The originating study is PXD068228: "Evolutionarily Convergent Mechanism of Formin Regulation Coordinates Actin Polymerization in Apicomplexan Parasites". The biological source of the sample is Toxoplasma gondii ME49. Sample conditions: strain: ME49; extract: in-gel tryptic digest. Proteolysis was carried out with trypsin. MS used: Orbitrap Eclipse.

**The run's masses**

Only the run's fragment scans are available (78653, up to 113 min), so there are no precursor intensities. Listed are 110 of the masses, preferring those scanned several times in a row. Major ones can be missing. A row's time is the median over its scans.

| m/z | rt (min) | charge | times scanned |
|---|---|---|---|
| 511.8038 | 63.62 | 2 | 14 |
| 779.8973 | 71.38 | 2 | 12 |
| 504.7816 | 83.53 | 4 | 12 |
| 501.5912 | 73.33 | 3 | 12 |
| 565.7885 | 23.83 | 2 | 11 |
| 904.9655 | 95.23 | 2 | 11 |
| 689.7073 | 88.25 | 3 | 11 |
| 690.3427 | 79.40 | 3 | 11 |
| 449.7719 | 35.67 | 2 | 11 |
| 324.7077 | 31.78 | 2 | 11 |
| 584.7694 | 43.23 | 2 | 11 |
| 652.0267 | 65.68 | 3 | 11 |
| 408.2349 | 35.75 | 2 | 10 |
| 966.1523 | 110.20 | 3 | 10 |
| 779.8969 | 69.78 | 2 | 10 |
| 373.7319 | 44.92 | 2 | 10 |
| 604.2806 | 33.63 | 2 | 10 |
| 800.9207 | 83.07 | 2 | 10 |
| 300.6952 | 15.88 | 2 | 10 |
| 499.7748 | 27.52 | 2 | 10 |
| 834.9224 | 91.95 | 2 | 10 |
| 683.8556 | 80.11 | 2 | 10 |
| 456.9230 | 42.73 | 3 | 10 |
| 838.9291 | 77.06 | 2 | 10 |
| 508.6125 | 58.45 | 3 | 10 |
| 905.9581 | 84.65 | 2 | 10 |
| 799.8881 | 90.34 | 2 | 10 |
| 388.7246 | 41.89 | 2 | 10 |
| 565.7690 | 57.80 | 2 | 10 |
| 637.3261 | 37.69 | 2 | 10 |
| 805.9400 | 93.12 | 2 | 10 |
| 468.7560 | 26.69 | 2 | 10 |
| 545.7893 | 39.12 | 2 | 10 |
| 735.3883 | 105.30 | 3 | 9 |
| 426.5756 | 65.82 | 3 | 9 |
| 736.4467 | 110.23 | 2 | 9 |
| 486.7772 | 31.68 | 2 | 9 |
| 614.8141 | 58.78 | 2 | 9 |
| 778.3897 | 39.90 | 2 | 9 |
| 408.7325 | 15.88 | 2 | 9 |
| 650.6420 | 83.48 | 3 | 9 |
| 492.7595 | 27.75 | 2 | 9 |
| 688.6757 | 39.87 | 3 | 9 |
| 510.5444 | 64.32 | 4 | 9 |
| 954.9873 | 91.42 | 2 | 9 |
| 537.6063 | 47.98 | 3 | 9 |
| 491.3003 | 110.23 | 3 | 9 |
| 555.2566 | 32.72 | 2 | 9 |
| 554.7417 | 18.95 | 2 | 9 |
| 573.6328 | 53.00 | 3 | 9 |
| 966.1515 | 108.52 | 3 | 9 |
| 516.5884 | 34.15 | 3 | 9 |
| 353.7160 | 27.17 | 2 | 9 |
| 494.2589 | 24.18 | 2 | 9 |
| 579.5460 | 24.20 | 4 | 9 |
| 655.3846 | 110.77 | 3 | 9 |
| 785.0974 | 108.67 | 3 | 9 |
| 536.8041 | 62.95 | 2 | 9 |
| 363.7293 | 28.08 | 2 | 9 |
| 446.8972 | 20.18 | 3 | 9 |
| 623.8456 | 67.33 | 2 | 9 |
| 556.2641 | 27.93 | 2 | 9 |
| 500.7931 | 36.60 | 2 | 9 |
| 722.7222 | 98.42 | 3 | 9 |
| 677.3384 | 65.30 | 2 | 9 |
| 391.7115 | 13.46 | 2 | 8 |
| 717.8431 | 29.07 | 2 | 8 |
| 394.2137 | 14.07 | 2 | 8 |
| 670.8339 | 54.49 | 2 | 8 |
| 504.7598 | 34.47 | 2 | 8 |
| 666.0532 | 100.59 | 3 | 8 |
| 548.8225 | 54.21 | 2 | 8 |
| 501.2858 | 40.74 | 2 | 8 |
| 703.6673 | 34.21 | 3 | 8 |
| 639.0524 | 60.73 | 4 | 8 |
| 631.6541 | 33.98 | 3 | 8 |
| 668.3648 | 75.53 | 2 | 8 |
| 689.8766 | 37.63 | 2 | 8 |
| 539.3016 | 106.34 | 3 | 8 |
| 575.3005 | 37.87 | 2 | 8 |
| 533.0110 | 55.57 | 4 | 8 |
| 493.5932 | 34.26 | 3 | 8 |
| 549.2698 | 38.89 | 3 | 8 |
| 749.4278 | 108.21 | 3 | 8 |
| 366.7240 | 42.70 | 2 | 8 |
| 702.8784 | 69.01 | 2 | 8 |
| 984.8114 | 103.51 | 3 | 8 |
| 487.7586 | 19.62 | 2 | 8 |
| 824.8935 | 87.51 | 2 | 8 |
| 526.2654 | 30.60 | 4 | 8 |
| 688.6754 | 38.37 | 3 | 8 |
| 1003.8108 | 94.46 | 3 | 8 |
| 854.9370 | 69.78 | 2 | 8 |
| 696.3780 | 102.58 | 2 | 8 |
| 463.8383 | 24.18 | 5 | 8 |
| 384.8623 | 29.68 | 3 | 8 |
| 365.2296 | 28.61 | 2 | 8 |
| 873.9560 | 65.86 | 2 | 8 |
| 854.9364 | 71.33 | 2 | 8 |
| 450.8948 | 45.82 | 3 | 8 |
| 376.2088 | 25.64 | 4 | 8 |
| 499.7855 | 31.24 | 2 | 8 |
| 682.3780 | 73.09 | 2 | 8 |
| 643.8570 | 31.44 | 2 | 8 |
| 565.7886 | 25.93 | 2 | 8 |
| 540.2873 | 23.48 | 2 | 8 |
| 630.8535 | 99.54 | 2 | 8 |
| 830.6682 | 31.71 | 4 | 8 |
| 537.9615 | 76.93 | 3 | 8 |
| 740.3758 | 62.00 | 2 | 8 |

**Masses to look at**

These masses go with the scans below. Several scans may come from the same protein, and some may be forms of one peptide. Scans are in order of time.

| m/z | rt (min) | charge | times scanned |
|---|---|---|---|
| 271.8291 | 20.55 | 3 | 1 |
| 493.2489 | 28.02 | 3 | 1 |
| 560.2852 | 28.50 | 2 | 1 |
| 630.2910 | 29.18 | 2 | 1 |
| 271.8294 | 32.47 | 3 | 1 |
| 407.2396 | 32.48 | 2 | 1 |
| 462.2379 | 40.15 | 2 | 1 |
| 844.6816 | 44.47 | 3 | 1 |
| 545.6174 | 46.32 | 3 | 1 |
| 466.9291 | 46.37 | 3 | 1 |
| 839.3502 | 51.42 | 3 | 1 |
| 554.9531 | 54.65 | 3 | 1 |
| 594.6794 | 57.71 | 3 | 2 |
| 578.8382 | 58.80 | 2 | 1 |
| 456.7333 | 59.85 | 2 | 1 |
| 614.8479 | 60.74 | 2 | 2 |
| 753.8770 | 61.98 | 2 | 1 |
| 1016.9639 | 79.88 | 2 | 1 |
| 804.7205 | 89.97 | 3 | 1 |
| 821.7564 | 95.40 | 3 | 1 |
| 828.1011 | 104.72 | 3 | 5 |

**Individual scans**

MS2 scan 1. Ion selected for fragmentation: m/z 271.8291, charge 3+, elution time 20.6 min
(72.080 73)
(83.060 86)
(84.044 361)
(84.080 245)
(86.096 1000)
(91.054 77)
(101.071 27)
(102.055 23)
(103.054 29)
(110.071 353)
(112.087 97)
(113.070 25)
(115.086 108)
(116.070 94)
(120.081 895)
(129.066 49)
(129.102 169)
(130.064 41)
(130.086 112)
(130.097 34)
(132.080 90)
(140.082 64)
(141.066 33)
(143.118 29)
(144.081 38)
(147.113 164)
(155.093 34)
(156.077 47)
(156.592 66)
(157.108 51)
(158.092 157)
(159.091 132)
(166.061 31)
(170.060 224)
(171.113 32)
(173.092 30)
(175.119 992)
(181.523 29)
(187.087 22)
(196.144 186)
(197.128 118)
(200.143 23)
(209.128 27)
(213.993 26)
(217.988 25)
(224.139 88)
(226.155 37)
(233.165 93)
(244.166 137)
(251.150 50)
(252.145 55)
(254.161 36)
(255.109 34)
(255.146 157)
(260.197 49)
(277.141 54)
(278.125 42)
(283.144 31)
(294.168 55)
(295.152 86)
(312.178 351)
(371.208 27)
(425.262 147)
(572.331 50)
Annotation:
* 175.12 = y1 +R
* 312.18 = y2 +H
* 156.59 = y2 2+
* 171.11 = b2 +LG
* 157.11 = y1-H2O
* 158.09 = y1-NH3
* 294.17 = y2-H2O
* 295.15 = y2-NH3
* 143.12 = a2
* 86.10 = L/I immonium
* 110.07 = H immonium
* 112.09 = R-NH3 immonium
* 120.08 = F immonium
What it could be: {"LGLAFHR": "uncertain, 50%", "something unlisted": "uncertain, 50%"}
From: Cysteine repeat modular protein A (TGRH88_069420, A0A7J6K144), if the peptide is right

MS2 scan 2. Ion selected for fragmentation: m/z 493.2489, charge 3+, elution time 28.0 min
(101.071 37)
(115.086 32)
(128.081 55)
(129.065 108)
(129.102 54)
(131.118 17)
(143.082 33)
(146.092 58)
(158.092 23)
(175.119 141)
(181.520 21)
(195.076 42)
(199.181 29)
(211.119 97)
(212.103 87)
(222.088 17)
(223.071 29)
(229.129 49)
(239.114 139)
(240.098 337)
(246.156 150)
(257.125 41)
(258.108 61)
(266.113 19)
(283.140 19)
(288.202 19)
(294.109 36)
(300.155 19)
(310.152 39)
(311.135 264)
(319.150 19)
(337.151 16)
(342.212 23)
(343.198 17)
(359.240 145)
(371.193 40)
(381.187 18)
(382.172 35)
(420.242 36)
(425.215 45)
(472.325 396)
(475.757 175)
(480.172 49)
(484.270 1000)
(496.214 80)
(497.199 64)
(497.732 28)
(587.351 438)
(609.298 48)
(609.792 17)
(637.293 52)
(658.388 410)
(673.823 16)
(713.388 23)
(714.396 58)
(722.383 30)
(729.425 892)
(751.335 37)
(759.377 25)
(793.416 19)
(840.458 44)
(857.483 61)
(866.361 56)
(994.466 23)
Annotation:
* 175.12 = y1 +R
* 425.22 = y3 +SY
* 637.29 = y5 +PD
* 319.15 = y5 2+
* 751.34 = y6 +N
* 866.36 = y7 +D
* 994.47 = y8 +K
* 497.73 = y8 2+
* 371.19 = b3 +LQE
* 158.09 = y1-NH3
* 609.79 = y10-H2O 2+
* 673.82 = y11-H2O 2+
* 343.20 = a3
* 101.07 = Q immonium
What it could be: {"LQELKDNPDSYR": "secure, 99%"}
From: Cysteine repeat modular protein A (TGRH88_069420, A0A7J6K144)

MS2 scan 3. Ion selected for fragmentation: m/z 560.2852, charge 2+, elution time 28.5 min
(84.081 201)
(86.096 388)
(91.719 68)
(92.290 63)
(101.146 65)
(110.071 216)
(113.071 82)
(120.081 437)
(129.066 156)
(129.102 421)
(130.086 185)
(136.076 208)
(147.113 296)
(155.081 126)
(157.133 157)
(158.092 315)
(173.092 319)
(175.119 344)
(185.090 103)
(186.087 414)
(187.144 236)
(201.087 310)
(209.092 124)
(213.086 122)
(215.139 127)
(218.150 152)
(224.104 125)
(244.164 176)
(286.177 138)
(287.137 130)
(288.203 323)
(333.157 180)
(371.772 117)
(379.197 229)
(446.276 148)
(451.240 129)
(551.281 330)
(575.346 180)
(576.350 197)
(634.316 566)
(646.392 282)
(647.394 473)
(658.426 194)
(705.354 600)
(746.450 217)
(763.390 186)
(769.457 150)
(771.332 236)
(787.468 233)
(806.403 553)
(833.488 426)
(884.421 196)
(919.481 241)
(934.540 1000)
Annotation:
* 175.12 = y1 +R
* 288.20 = y2 +L
* 634.32 = y6
* 705.35 = y7 +A
* 806.40 = y8 +T
* 919.48 = y9 +L
* 201.09 = b2 +EA
* 158.09 = y1-NH3
* 451.24 = y9-H2O 2+
* 173.09 = a2
* 286.18 = a3
* 551.28 = prec-H2O 2+
* 86.10 = L/I immonium
What it could be: {"EALTASSGDLR": "secure, 99%"}
From: Elongation factor Ts, mitochondrial (TGME49_307610, S8F200)

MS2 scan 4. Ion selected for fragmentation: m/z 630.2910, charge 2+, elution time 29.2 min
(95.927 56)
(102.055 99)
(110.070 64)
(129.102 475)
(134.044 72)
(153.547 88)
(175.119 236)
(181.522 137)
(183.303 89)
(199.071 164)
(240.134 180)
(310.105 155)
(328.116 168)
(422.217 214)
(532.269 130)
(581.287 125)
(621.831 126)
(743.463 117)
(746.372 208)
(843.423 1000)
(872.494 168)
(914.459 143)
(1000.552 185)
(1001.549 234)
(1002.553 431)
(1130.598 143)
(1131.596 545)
Annotation:
* 175.12 = y1 +R
* 532.27 = y4 +EVE
* 746.37 = y6 +DV
* 843.42 = y7 +P
* 422.22 = y7 2+
* 914.46 = y8 +A
* 199.07 = b2-H2O
* 328.12 = b3-H2O
* 102.06 = a1
What it could be: {"ESEAPDVEVER": "secure, 99%"}
From: Uncharacterized protein (TGME49_258000, S8GBY4)

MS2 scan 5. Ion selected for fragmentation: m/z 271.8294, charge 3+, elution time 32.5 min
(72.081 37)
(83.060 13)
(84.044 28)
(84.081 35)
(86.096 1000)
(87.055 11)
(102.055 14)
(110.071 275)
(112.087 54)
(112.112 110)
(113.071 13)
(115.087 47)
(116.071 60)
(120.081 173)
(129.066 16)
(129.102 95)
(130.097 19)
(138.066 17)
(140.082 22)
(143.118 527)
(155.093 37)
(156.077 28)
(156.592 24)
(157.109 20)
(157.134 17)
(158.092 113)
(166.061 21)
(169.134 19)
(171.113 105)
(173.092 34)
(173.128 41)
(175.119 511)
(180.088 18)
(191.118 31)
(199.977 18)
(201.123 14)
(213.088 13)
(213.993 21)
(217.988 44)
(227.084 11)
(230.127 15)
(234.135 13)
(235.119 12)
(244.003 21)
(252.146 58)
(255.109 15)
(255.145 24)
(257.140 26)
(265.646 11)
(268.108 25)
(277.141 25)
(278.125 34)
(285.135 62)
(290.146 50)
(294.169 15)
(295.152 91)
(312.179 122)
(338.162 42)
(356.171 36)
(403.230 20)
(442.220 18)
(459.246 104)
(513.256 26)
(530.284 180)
Annotation:
* 175.12 = y1 +R
* 312.18 = y2 +H
* 156.59 = y2 2+
* 459.25 = y3 +F
* 230.13 = y3 2+
* 530.28 = y4 +A
* 265.65 = y4 2+
* 234.14 = y6 3+ +GL
* 171.11 = b2 +LG
* 157.11 = y1-H2O
* 158.09 = y1-NH3
* 294.17 = y2-H2O
* 295.15 = y2-NH3
* 442.22 = y3-NH3
* 513.26 = y4-NH3
* 143.12 = a2
* 257.14 = internal FH-CO
* 285.14 = internal FH
* 356.17 = internal AFH
* 86.10 = L/I immonium
* 110.07 = H immonium
* 112.09 = R-NH3 immonium
* 120.08 = F immonium
What it could be: {"LGLAFHR": "secure, 99%"}
From: Cysteine repeat modular protein A (TGRH88_069420, A0A7J6K144)

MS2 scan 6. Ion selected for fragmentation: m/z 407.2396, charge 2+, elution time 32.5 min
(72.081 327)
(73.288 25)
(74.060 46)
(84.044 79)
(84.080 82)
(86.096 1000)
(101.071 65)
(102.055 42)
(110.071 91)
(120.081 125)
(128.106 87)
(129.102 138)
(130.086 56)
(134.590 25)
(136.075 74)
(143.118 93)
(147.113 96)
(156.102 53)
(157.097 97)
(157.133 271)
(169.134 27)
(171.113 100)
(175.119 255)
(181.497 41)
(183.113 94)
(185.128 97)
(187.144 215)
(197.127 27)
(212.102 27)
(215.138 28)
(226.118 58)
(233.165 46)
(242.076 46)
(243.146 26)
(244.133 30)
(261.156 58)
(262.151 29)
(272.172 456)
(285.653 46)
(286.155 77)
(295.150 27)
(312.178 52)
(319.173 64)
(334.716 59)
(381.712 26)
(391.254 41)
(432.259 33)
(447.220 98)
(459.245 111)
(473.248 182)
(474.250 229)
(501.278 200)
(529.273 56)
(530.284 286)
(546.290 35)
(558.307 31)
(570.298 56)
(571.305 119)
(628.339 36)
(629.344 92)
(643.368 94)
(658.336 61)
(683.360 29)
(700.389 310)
Same neutral mass as scan 5, at another charge and at about the same time. The peaks in common include that scan's b2, y1, y2, y3 and y4.
Annotation:
* 175.12 = y1 +R
* 312.18 = y2 +H
* 459.25 = y3 +F
* 530.28 = y4 +A
* 643.37 = y5 +L
* 700.39 = y6 +G
* 171.11 = b2 +LG
* 295.15 = y2-NH3
* 683.36 = y6-NH3
* 143.12 = a2
* 86.10 = L/I immonium
* 110.07 = H immonium
* 120.08 = F immonium
What it could be: {"LGLAFHR": "secure, 99%"}
From: Cysteine repeat modular protein A (TGRH88_069420, A0A7J6K144)

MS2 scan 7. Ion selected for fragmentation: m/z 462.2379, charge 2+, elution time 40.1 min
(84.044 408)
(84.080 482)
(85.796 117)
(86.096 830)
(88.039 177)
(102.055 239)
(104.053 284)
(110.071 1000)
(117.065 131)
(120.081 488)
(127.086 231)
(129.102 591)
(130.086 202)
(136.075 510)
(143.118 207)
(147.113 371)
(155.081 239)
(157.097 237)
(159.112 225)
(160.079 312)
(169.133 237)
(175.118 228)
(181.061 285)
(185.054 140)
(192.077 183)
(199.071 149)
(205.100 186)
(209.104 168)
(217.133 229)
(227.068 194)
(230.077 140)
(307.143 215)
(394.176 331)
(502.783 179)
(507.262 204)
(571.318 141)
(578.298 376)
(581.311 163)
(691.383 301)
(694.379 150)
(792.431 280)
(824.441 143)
Annotation:
* 147.11 = y1 +K
* 307.14 = y2 +C[+57.0215]
* 394.18 = y3 +S
* 507.26 = y4 +L
* 578.30 = y5 +A
* 691.38 = y6 +L
* 792.43 = y7 +T
* 129.10 = y1-H2O
* 130.09 = y1-NH3
* 205.10 = a2
* 84.08 = K-NH3 immonium
* 86.10 = L/I immonium
* 104.05 = M immonium
What it could be: {"MTLALSC[+57.0215]K": "secure, 99%"}
From: peptidylprolyl isomerase (TGME49_314100, A0A125YVV0)

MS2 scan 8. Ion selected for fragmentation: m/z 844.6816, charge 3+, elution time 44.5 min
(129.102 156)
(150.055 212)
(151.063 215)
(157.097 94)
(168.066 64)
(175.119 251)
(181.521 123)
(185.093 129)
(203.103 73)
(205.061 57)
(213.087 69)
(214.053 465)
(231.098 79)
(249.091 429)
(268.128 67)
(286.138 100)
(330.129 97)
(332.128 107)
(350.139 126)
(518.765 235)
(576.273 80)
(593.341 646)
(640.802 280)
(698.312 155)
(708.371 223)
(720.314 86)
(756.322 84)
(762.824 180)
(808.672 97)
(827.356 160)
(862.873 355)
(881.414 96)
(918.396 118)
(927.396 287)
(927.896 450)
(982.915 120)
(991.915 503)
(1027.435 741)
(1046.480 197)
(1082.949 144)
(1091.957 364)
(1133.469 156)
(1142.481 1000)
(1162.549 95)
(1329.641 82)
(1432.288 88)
Annotation:
* 175.12 = y1 +R
* 593.34 = y5
* 708.37 = y6 +D
* 518.77 = y9 2+ +RGD
* 576.27 = y10 2+ +D
* 640.80 = y11 2+ +E
* 698.31 = y12 2+ +D
* 827.36 = y14 2+ +EE
* 862.87 = y15 2+ +A
* 927.40 = y16 2+ +E
* 991.92 = y17 2+ +E
* 1027.44 = y18 2+ +A
* 1091.96 = y19 2+ +E
* 1142.48 = y20 2+ +T
* 249.09 = b2 +TM[+15.9949]
* 350.14 = b3 +T
* 918.40 = y16-H2O 2+
* 982.92 = y17-H2O 2+
* 1082.95 = y19-H2O 2+
* 1133.47 = y20-H2O 2+
* 185.09 = b2-CH4SO
* 286.14 = b3-CH4SO
* 332.13 = b3-H2O
* 203.10 = internal TE-CO
* 213.09 = internal TE-H2O
* 231.10 = internal TE
* 330.13 = internal EAE
* 927.90 = y16 2+ isotope
What it could be: {"TM[+15.9949]TEAEEAEEDEDRGDDAAYLR": "secure, 99%"}
From: Cysteine repeat modular protein A (TGRH88_069420, A0A7J6K144)

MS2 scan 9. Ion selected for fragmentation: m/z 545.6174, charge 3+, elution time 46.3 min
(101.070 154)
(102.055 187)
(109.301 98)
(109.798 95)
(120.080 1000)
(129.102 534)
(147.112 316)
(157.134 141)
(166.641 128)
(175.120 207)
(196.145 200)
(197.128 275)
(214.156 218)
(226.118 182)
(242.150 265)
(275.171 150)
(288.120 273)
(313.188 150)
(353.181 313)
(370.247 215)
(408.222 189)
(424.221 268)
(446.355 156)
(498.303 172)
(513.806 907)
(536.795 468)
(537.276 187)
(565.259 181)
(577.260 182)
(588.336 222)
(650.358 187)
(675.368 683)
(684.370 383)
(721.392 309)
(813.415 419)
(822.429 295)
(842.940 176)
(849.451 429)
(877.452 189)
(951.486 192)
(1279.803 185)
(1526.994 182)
Annotation:
* 147.11 = y1 +K
* 275.17 = y2 +Q
* 588.34 = y5 +EAL
* 675.37 = y6 +S
* 822.43 = y7 +F
* 951.49 = y8 +E
* 370.25 = b3 +KQI
* 498.30 = b4 +Q
* 684.37 = b6 +AD
* 813.42 = b7 +E
* 129.10 = y1-H2O
* 120.08 = b2-H2O 2+
* 288.12 = internal SEA
* 313.19 = internal IQA
* 101.07 = Q immonium
* 102.06 = E immonium
What it could be: {"KQIQADEFSEALQK": "secure, 99%"}
From: Cysteine repeat modular protein A (TGRH88_069420, A0A7J6K144)

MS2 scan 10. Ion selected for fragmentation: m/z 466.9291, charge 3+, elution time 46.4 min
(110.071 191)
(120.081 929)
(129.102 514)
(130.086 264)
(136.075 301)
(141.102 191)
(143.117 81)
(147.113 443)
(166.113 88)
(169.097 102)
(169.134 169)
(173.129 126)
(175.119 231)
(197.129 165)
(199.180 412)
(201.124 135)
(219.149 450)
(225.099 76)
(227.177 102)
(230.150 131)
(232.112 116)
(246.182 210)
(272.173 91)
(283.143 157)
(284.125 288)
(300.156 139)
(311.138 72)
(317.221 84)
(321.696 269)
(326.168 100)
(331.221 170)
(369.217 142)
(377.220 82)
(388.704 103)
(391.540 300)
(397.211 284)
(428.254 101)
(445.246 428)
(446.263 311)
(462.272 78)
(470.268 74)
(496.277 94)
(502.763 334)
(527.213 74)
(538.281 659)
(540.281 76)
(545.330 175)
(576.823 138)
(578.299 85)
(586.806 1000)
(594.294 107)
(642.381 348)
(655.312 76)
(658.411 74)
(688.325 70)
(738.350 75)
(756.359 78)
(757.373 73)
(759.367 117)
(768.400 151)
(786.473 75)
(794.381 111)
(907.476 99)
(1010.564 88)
Annotation:
* 175.12 = y1 +R
* 331.22 = y2 +R
* 166.11 = y2 2+
* 388.70 = y7 2+
* 445.25 = y8 2+ +I
* 502.76 = y9 2+ +D
* 538.28 = y10 2+ +A
* 586.81 = y11 2+ +P
* 391.54 = y11 3+
* 227.18 = b2 +LL
* 688.33 = y6-NH3
* 759.37 = y7-NH3
* 578.30 = y11-NH3 2+
* 199.18 = a2
* 284.13 = internal PAD
* 300.16 = internal ADI
* 397.21 = internal LPAD
What it could be: {"LLPADIAASTDRR": "secure, 99%"}
From: Uncharacterized protein (TGME49_258000, S8GBY4)

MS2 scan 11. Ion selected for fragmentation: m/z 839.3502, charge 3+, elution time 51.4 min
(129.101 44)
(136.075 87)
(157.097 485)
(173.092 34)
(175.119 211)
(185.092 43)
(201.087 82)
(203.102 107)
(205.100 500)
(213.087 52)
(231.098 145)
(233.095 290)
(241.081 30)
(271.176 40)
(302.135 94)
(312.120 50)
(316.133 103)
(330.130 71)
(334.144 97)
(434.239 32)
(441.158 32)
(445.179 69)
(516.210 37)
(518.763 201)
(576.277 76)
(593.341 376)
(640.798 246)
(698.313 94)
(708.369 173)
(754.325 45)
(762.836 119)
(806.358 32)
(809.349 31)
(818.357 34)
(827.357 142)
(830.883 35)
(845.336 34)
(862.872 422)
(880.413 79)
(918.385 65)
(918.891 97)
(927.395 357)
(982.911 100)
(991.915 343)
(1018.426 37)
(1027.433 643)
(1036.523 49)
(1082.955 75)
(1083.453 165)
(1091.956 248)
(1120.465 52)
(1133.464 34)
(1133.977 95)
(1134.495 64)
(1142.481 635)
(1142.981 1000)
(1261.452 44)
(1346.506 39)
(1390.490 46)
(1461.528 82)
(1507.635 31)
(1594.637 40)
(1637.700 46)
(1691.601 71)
Relative to scan 8, this peptide measures about 15.99 Da lighter. Recurring here: scan 8's y12 2+, y14 2+, y15 2+, y16 2+, y17 2+, y18 2+, y19 2+ and y20 2+. Moved by the same mass: that scan's b2 to 233.10, b3 to 334.14.
Annotation:
* 175.12 = y1 +R
* 593.34 = y5
* 708.37 = y6 +D
* 880.41 = y8 +GD
* 1036.52 = y9 +R
* 518.76 = y9 2+
* 576.28 = y10 2+ +D
* 640.80 = y11 2+ +E
* 698.31 = y12 2+ +D
* 762.84 = y13 2+ +E
* 827.36 = y14 2+ +E
* 862.87 = y15 2+ +A
* 927.40 = y16 2+ +E
* 991.92 = y17 2+ +E
* 1027.43 = y18 2+ +A
* 1091.96 = y19 2+ +E
* 1142.48 = y20 2+ +T
* 233.10 = b2 +TM
* 334.14 = b3 +T
* 271.18 = y2-NH3
* 434.24 = y3-NH3
* 1507.64 = y13-NH3
* 754.33 = y13-NH3 2+
* 818.36 = y14-H2O 2+
* 918.39 = y16-H2O 2+
* 982.91 = y17-H2O 2+
* 1018.43 = y18-H2O 2+
* 1082.96 = y19-H2O 2+
* 1133.98 = y20-NH3 2+
* 316.13 = b3-H2O
* 445.18 = b4-H2O
* 516.21 = b5-H2O
* 845.34 = b8-H2O
* 205.10 = a2
* 173.09 = internal EA-CO
* 201.09 = internal EA
* 203.10 = internal TE-CO
* 213.09 = internal TE-H2O
* 231.10 = internal TE
* 302.14 = internal TEA
* 312.12 = internal EAE-H2O
* 330.13 = internal EAE
* 136.08 = Y immonium
* 918.89 = y16-H2O 2+ isotope
* 1083.45 = y19-H2O 2+ isotope
* 1142.98 = y20 2+ isotope
What it could be: {"TMTEAEEAEEDEDRGDDAAYLR": "secure, 99%"}
From: Cysteine repeat modular protein A (TGRH88_069420, A0A7J6K144)

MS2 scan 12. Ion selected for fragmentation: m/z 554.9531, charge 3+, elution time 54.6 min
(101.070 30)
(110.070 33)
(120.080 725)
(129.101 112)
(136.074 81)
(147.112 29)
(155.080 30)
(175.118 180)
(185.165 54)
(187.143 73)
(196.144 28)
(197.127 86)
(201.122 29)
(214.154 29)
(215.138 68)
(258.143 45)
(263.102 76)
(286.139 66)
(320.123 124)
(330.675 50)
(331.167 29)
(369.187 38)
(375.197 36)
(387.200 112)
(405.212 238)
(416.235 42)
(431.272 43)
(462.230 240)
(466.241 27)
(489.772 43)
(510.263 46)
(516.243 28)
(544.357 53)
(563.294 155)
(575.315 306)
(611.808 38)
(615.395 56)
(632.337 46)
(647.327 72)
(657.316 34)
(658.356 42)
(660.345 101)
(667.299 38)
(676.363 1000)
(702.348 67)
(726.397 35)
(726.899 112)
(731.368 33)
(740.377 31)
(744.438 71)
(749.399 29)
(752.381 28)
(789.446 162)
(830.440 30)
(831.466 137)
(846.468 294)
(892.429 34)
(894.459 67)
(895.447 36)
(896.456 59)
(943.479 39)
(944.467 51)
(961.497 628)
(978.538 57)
Annotation:
* 175.12 = y1 +R
* 431.27 = y3 +QK
* 544.36 = y4 +L
* 615.40 = y5 +A
* 744.44 = y6 +E
* 831.47 = y7 +S
* 416.24 = y7 2+
* 978.54 = y8 +F
* 489.77 = y8 2+
* 611.81 = y10 2+ +DE
* 647.33 = y11 2+ +A
* 702.35 = y12-H2O 2+
* 667.30 = b6-H2O
* 101.07 = a1
* 214.15 = a2
* 120.08 = F immonium
What it could be: {"QIQADEFSEALQKR": "secure, 99%"}
From: Cysteine repeat modular protein A (TGRH88_069420, A0A7J6K144)

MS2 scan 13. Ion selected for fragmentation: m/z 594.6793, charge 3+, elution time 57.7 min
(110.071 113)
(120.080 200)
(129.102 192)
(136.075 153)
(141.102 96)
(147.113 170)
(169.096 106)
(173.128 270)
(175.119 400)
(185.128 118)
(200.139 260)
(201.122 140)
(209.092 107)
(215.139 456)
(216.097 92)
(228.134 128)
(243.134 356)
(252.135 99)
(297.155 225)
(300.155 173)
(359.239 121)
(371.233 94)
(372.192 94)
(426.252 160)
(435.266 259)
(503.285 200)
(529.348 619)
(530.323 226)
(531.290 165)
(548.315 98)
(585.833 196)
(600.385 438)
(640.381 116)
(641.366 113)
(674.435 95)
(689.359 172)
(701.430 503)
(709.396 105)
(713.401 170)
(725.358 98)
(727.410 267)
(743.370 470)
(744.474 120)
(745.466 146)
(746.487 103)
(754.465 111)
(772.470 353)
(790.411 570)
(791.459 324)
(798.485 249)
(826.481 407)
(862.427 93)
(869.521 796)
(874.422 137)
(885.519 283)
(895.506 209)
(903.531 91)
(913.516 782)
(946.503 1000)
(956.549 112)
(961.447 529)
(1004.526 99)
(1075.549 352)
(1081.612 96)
Annotation:
* 175.12 = y1 +R
* 359.24 = y3 +LA
* 529.35 = y5 +GL
* 600.39 = y6 +A
* 701.43 = y7 +T
* 772.47 = y8 +A
* 869.52 = y9 +P
* 435.27 = y9 2+
* 956.55 = y10 +S
* 791.46 = y16 2+
* 201.12 = b2 +TV
* 640.38 = b6
* 727.41 = b7 +S
* 826.48 = b8 +V
* 913.52 = b9 +S
* 1081.61 = b11 +PA
* 754.47 = y8-H2O
* 426.25 = b4-H2O
* 709.40 = b7-H2O
* 895.51 = b9-H2O
* 173.13 = a2
* 798.49 = a8
* 885.52 = a9
* 141.10 = internal PA-CO
* 169.10 = internal PA
* 185.13 = internal LA
What it could be: {"TVSRPVSVSPATAGLLAR": "secure, 99%"}
From: Uncharacterized protein (TGME49_258000, S8GBY4)
Likely co-fragmented peptide: IEGVTWGEAVK (2+, m/z 594.82): y1 147.11, b2 243.13, b3 300.16, y5 503.29, y6 689.36, b7 743.37, y7 790.41, y9 946.50, y10 1075.55

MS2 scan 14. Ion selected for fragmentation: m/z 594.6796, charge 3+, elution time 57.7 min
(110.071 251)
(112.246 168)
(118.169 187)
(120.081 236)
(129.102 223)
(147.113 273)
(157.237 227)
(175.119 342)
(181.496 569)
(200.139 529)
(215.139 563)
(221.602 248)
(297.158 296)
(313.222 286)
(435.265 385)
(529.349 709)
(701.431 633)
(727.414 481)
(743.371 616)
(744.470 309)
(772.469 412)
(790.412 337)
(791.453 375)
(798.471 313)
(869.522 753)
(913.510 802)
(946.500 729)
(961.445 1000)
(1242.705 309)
The same precursor as scan 13 and at about the same time. The peaks in common include scan 13's b9, y1, y5, y7, y8, y9, y9 2+ and y16 2+.
Annotation:
* 175.12 = y1 +R
* 529.35 = y5
* 701.43 = y7 +TA
* 772.47 = y8 +A
* 869.52 = y9 +P
* 435.27 = y9 2+
* 791.45 = y16 2+
* 727.41 = b7
* 913.51 = b9 +VS
What it could be: {"TVSRPVSVSPATAGLLAR": "probable, 90%"}
From: Uncharacterized protein (TGME49_258000, S8GBY4)

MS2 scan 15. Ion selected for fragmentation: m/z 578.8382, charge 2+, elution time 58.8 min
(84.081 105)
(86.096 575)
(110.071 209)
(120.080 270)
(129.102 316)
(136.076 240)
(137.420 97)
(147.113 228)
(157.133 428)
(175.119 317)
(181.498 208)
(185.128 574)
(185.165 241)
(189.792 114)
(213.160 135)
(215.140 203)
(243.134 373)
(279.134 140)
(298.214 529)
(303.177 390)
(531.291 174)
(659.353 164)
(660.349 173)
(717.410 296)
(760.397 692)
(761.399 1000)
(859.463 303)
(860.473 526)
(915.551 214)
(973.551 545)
Annotation:
* 175.12 = y1 +R
* 303.18 = y2 +Q
* 531.29 = y4 +LD
* 659.35 = y5 +Q
* 760.40 = y6 +T
* 859.46 = y7 +V
* 185.13 = b2 +AL
* 298.21 = b3 +L
* 157.13 = a2
* 185.17 = internal LV-CO
* 213.16 = internal LV
* 86.10 = L/I immonium
What it could be: {"ALLVTQLDQR": "secure, 99%"}
From: Uncharacterized protein (TGME49_258000, S8GBY4)

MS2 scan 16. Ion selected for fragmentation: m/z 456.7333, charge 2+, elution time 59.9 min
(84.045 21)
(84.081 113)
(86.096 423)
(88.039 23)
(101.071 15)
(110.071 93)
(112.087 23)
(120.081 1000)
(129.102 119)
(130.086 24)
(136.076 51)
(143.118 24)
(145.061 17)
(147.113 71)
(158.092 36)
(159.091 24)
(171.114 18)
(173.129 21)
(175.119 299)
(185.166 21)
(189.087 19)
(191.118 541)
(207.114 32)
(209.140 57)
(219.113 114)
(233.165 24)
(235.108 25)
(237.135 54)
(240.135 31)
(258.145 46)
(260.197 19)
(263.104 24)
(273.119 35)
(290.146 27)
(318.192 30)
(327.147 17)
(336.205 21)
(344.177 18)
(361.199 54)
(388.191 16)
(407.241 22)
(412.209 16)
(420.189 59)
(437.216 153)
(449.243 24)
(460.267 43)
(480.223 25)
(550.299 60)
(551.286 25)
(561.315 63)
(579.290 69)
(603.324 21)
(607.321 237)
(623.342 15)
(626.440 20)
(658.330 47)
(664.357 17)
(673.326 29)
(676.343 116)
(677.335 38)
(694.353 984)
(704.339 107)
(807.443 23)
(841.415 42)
Annotation:
* 175.12 = y1 +R
* 290.15 = y2 +D
* 437.22 = y3 +F
* 550.30 = y4 +L
* 607.32 = y5 +G
* 694.35 = y6 +S
* 841.42 = y7 +F
* 219.11 = b2 +AF
* 158.09 = y1-NH3
* 273.12 = y2-NH3
* 420.19 = y3-NH3
* 676.34 = y6-H2O
* 412.21 = y7-H2O 2+
* 191.12 = a2
* 143.12 = internal GL-CO
* 145.06 = internal SG
* 171.11 = internal GL
* 207.11 = internal FS-CO
* 235.11 = internal FS
* 240.14 = internal SGL-H2O
* 258.15 = internal SGL
* 263.10 = internal FD
* 86.10 = L/I immonium
* 88.04 = D immonium
* 112.09 = R-NH3 immonium
* 120.08 = F immonium
What it could be: {"AFSGLFDR": "secure, 99%"}
From: peptidylprolyl isomerase (TGME49_314100, A0A125YVV0)

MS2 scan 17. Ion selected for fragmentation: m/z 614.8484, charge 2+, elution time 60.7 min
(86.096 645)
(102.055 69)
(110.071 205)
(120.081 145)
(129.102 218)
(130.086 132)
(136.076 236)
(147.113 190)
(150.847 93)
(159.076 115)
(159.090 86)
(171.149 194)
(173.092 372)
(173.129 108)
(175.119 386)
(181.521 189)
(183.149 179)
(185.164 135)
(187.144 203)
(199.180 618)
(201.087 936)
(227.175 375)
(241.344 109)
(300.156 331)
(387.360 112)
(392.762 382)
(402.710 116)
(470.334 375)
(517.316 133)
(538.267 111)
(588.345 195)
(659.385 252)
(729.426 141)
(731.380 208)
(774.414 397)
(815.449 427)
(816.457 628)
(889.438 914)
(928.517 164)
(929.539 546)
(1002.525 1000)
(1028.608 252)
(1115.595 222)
Annotation:
* 175.12 = y1 +R
* 517.32 = y5
* 588.35 = y6 +A
* 659.39 = y7 +A
* 774.41 = y8 +D
* 889.44 = y9 +D
* 1002.53 = y10 +I
* 1115.60 = y11 +L
* 227.18 = b2 +IL
* 199.18 = a2
* 86.10 = L/I immonium
What it could be: {"ILIDDAATVAAR": "secure, 99%"}
From: Elongation factor Ts, mitochondrial (TGME49_307610, S8F200)

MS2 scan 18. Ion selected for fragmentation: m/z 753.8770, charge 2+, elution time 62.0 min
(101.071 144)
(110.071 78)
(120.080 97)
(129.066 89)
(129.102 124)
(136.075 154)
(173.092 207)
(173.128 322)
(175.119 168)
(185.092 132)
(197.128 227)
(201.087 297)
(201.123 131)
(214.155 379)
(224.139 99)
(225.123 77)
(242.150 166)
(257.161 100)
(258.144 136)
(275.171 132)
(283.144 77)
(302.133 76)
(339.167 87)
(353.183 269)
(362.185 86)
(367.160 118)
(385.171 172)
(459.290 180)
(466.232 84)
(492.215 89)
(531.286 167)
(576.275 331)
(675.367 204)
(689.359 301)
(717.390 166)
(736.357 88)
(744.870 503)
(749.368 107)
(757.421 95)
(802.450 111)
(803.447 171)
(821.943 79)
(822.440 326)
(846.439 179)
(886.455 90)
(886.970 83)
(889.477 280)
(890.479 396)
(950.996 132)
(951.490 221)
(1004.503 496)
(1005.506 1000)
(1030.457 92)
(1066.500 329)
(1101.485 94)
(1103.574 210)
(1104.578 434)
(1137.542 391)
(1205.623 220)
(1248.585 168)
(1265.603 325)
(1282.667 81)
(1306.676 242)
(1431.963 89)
Compared with scan 9, the neutral mass is about 128.09 Da lighter. Shared peaks include that scan's y2, y6, y7 and y8. Moved by the same mass: that scan's b3 to 242.15 (b2 here).
Annotation:
* 275.17 = y2 +QK
* 459.29 = y4 +AL
* 675.37 = y6 +SE
* 822.44 = y7 +F
* 951.49 = y8 +E
* 1066.50 = y9 +D
* 1137.54 = y10 +A
* 1265.60 = y11 +Q
* 242.15 = b2 +QI
* 129.10 = y1-H2O
* 257.16 = y2-H2O
* 258.14 = y2-NH3
* 1248.59 = y11-NH3
* 224.14 = b2-H2O
* 225.12 = b2-NH3
* 353.18 = b3-NH3
* 1030.46 = b9-H2O
* 1101.49 = b10-H2O
* 101.07 = a1
* 214.16 = a2
* 744.87 = prec-H2O 2+
* 120.08 = F immonium
What it could be: {"QIQADEFSEALQK": "secure, 99%"}
From: Cysteine repeat modular protein A (TGRH88_069420, A0A7J6K144)

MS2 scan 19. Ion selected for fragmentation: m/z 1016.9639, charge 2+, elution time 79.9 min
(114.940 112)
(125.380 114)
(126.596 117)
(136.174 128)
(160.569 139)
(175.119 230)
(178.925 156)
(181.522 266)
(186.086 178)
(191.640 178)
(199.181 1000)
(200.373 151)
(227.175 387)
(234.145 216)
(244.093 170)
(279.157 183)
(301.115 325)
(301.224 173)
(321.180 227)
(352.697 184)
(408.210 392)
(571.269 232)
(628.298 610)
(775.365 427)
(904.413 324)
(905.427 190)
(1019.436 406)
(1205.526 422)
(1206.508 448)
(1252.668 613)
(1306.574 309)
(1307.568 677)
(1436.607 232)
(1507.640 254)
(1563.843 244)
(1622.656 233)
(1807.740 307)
Annotation:
* 234.15 = y2 +SK
* 321.18 = y3 +S
* 408.21 = y4 +S
* 571.27 = y5 +Y
* 628.30 = y6 +G
* 775.37 = y7 +F
* 904.41 = y8 +E
* 1019.44 = y9 +D
* 1205.53 = y10 +W
* 1306.57 = y11 +T
* 227.18 = b2 +LI
* 199.18 = a2
* 186.09 = internal GQ
* 244.09 = internal QD
* 301.12 = internal GQD
What it could be: {"LIGQDAETWDEFGYSSSK": "secure, 99%"}
From: Cysteine repeat modular protein A (TGRH88_069420, A0A7J6K144)

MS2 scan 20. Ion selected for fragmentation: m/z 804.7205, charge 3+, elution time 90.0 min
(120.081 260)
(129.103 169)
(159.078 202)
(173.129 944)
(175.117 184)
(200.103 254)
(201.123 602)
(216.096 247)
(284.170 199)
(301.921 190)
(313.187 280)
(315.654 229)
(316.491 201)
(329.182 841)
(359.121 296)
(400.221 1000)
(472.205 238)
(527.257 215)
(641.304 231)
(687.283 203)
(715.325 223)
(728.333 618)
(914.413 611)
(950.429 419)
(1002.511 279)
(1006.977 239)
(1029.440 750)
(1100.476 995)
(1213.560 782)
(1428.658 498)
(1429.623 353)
Annotation:
* 284.17 = y2 +HK
* 527.26 = y4 +NE
* 641.30 = y5 +N
* 728.33 = y6 +S
* 914.41 = y7 +W
* 1029.44 = y8 +D
* 1100.48 = y9 +A
* 1213.56 = y10 +L
* 1428.66 = y12 +SQ
* 950.43 = y17 2+
* 1006.98 = y18 2+ +I
* 201.12 = b2 +SL
* 329.18 = b3 +Q
* 400.22 = b4 +A
* 129.10 = y1-H2O
* 173.13 = a2
* 200.10 = internal QA
* 313.19 = internal LQA
* 359.12 = internal ADGD
What it could be: {"SLQAIADGDLSQLADWSNNEHK": "secure, 99%"}
From: Cysteine repeat modular protein A (TGRH88_069420, A0A7J6K144)

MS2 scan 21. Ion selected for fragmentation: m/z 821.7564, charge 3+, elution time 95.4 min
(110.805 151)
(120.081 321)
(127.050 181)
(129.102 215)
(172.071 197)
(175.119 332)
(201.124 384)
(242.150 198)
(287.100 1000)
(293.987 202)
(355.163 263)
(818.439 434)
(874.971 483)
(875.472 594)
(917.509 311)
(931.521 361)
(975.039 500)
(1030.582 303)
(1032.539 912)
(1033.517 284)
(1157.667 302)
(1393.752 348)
Annotation:
* 818.44 = y8
* 917.51 = y9 +V
* 1030.58 = y10 +L
* 1393.75 = y13 +PEH
* 874.97 = y16 2+ +LQN
* 931.52 = y17 2+ +L
* 975.04 = y18 2+ +S
* 1032.54 = y19 2+ +D
* 172.07 = b2 +GN
* 287.10 = b3 +D
* 129.10 = y1-H2O
* 201.12 = y2-NH3
* 242.15 = internal LQ
* 875.47 = y16 2+ isotope
What it could be: {"GNDIDSLLQNPEHLVNTLQGSAK": "probable, 90%"}
From: peptidylprolyl isomerase (TGME49_314100, A0A125YVV0)

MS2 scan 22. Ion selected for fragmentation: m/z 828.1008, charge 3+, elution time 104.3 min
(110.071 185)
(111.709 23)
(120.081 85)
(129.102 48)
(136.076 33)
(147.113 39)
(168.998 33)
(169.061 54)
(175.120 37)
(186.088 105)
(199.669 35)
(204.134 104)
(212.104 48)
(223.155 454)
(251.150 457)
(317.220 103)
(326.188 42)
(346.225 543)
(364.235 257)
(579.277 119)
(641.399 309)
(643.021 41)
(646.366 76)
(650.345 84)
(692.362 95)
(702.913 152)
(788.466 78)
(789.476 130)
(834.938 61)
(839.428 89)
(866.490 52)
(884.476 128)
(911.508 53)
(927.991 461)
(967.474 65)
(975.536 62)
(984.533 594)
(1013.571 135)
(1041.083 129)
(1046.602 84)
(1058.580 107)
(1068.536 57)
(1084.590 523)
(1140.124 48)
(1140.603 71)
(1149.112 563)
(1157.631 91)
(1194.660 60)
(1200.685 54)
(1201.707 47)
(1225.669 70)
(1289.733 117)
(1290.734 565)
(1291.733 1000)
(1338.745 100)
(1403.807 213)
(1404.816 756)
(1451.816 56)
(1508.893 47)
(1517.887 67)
Annotation:
* 175.12 = y1 +R
* 579.28 = y5
* 692.36 = y6 +L
* 839.43 = y7 +F
* 1068.54 = y9 +TQ
* 834.94 = y14 2+
* 884.48 = y15 2+ +V
* 927.99 = y16 2+ +S
* 984.53 = y17 2+ +L
* 1041.08 = y18 2+ +L
* 1084.59 = y19 2+ +S
* 1149.11 = y20 2+ +E
* 186.09 = b2 +GQ
* 975.54 = y17-H2O 2+
* 1140.60 = y20-NH3 2+
* 169.06 = b2-NH3
* 120.08 = F immonium
What it could be: {"GQESLLSVRPLSFTQFLSETSR": "secure, 99%"}
From: Uncharacterized protein (TGME49_258000, S8GBY4)
Likely co-fragmented peptide: HILPFGSLFPGGILGK (2+, m/z 826.98): y1 147.11, y2 204.13, b2 251.15, y3 317.22, b3 364.24, y7 641.40, y8 788.47, y13 1289.73

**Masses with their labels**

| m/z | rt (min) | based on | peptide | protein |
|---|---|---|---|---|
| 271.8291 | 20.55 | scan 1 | LGLAFHR (uncertain) | TGRH88_069420, if the peptide is right |
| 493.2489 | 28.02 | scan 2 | LQELKDNPDSYR | TGRH88_069420 |
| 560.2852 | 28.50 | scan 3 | EALTASSGDLR | Elongation factor Ts, mitochondrial (S8F200) |
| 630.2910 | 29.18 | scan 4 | ESEAPDVEVER | Uncharacterized protein (S8GBY4) |
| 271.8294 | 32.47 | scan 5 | LGLAFHR | TGRH88_069420 |
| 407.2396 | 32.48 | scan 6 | LGLAFHR | TGRH88_069420 |
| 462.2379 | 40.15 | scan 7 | MTLALSC[+57.0215]K | peptidylprolyl isomerase (A0A125YVV0) |
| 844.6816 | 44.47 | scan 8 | TM[+15.9949]TEAEEAEEDEDRGDDAAYLR | TGRH88_069420 |
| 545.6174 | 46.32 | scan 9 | KQIQADEFSEALQK | TGRH88_069420 |
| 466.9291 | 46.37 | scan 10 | LLPADIAASTDRR | Uncharacterized protein (S8GBY4) |
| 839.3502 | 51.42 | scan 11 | TMTEAEEAEEDEDRGDDAAYLR | TGRH88_069420 |
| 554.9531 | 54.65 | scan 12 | QIQADEFSEALQKR | TGRH88_069420 |
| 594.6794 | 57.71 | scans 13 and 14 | TVSRPVSVSPATAGLLAR | Uncharacterized protein (S8GBY4) |
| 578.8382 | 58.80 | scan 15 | ALLVTQLDQR | Uncharacterized protein (S8GBY4) |
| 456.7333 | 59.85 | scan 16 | AFSGLFDR | peptidylprolyl isomerase (A0A125YVV0) |
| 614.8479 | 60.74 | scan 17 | ILIDDAATVAAR | Elongation factor Ts, mitochondrial (S8F200) |
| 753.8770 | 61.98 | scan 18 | QIQADEFSEALQK | TGRH88_069420 |
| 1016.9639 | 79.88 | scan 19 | LIGQDAETWDEFGYSSSK | TGRH88_069420 |
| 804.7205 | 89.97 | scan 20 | SLQAIADGDLSQLADWSNNEHK | TGRH88_069420 |
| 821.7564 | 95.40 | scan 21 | GNDIDSLLQNPEHLVNTLQGSAK | peptidylprolyl isomerase (A0A125YVV0) |
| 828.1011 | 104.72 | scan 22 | GQESLLSVRPLSFTQFLSETSR | Uncharacterized protein (S8GBY4) |

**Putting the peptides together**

- Scans 2, 5, 6, 8, 9, 11, 12, 18, 19 and 20: 8 peptides of Cysteine repeat modular protein A (TGRH88_069420, A0A7J6K144). These scans cover residues 2759-2765, 2776-2797, 2866-2887, 2947-2961, 3014-3025 and 3105-3122 of its 3133 residues. Scan 1 may belong here too.
- Scans 3 and 17: 2 peptides of Elongation factor Ts, mitochondrial (TGME49_307610, S8F200). These scans cover residues 368-378 and 616-627 of its 806 residues.
- Scans 4, 10, 13, 14, 15 and 22: 5 peptides of Uncharacterized protein (TGME49_258000, S8GBY4). These scans cover residues 273-282, 522-532, 927-944, 1008-1029 and 1183-1195 of its 1271 residues.
- Scans 7, 16 and 21: 3 peptides of peptidylprolyl isomerase (TGME49_314100, A0A125YVV0). These scans cover residues 59-66, 196-203 and 410-432 of its 580 residues.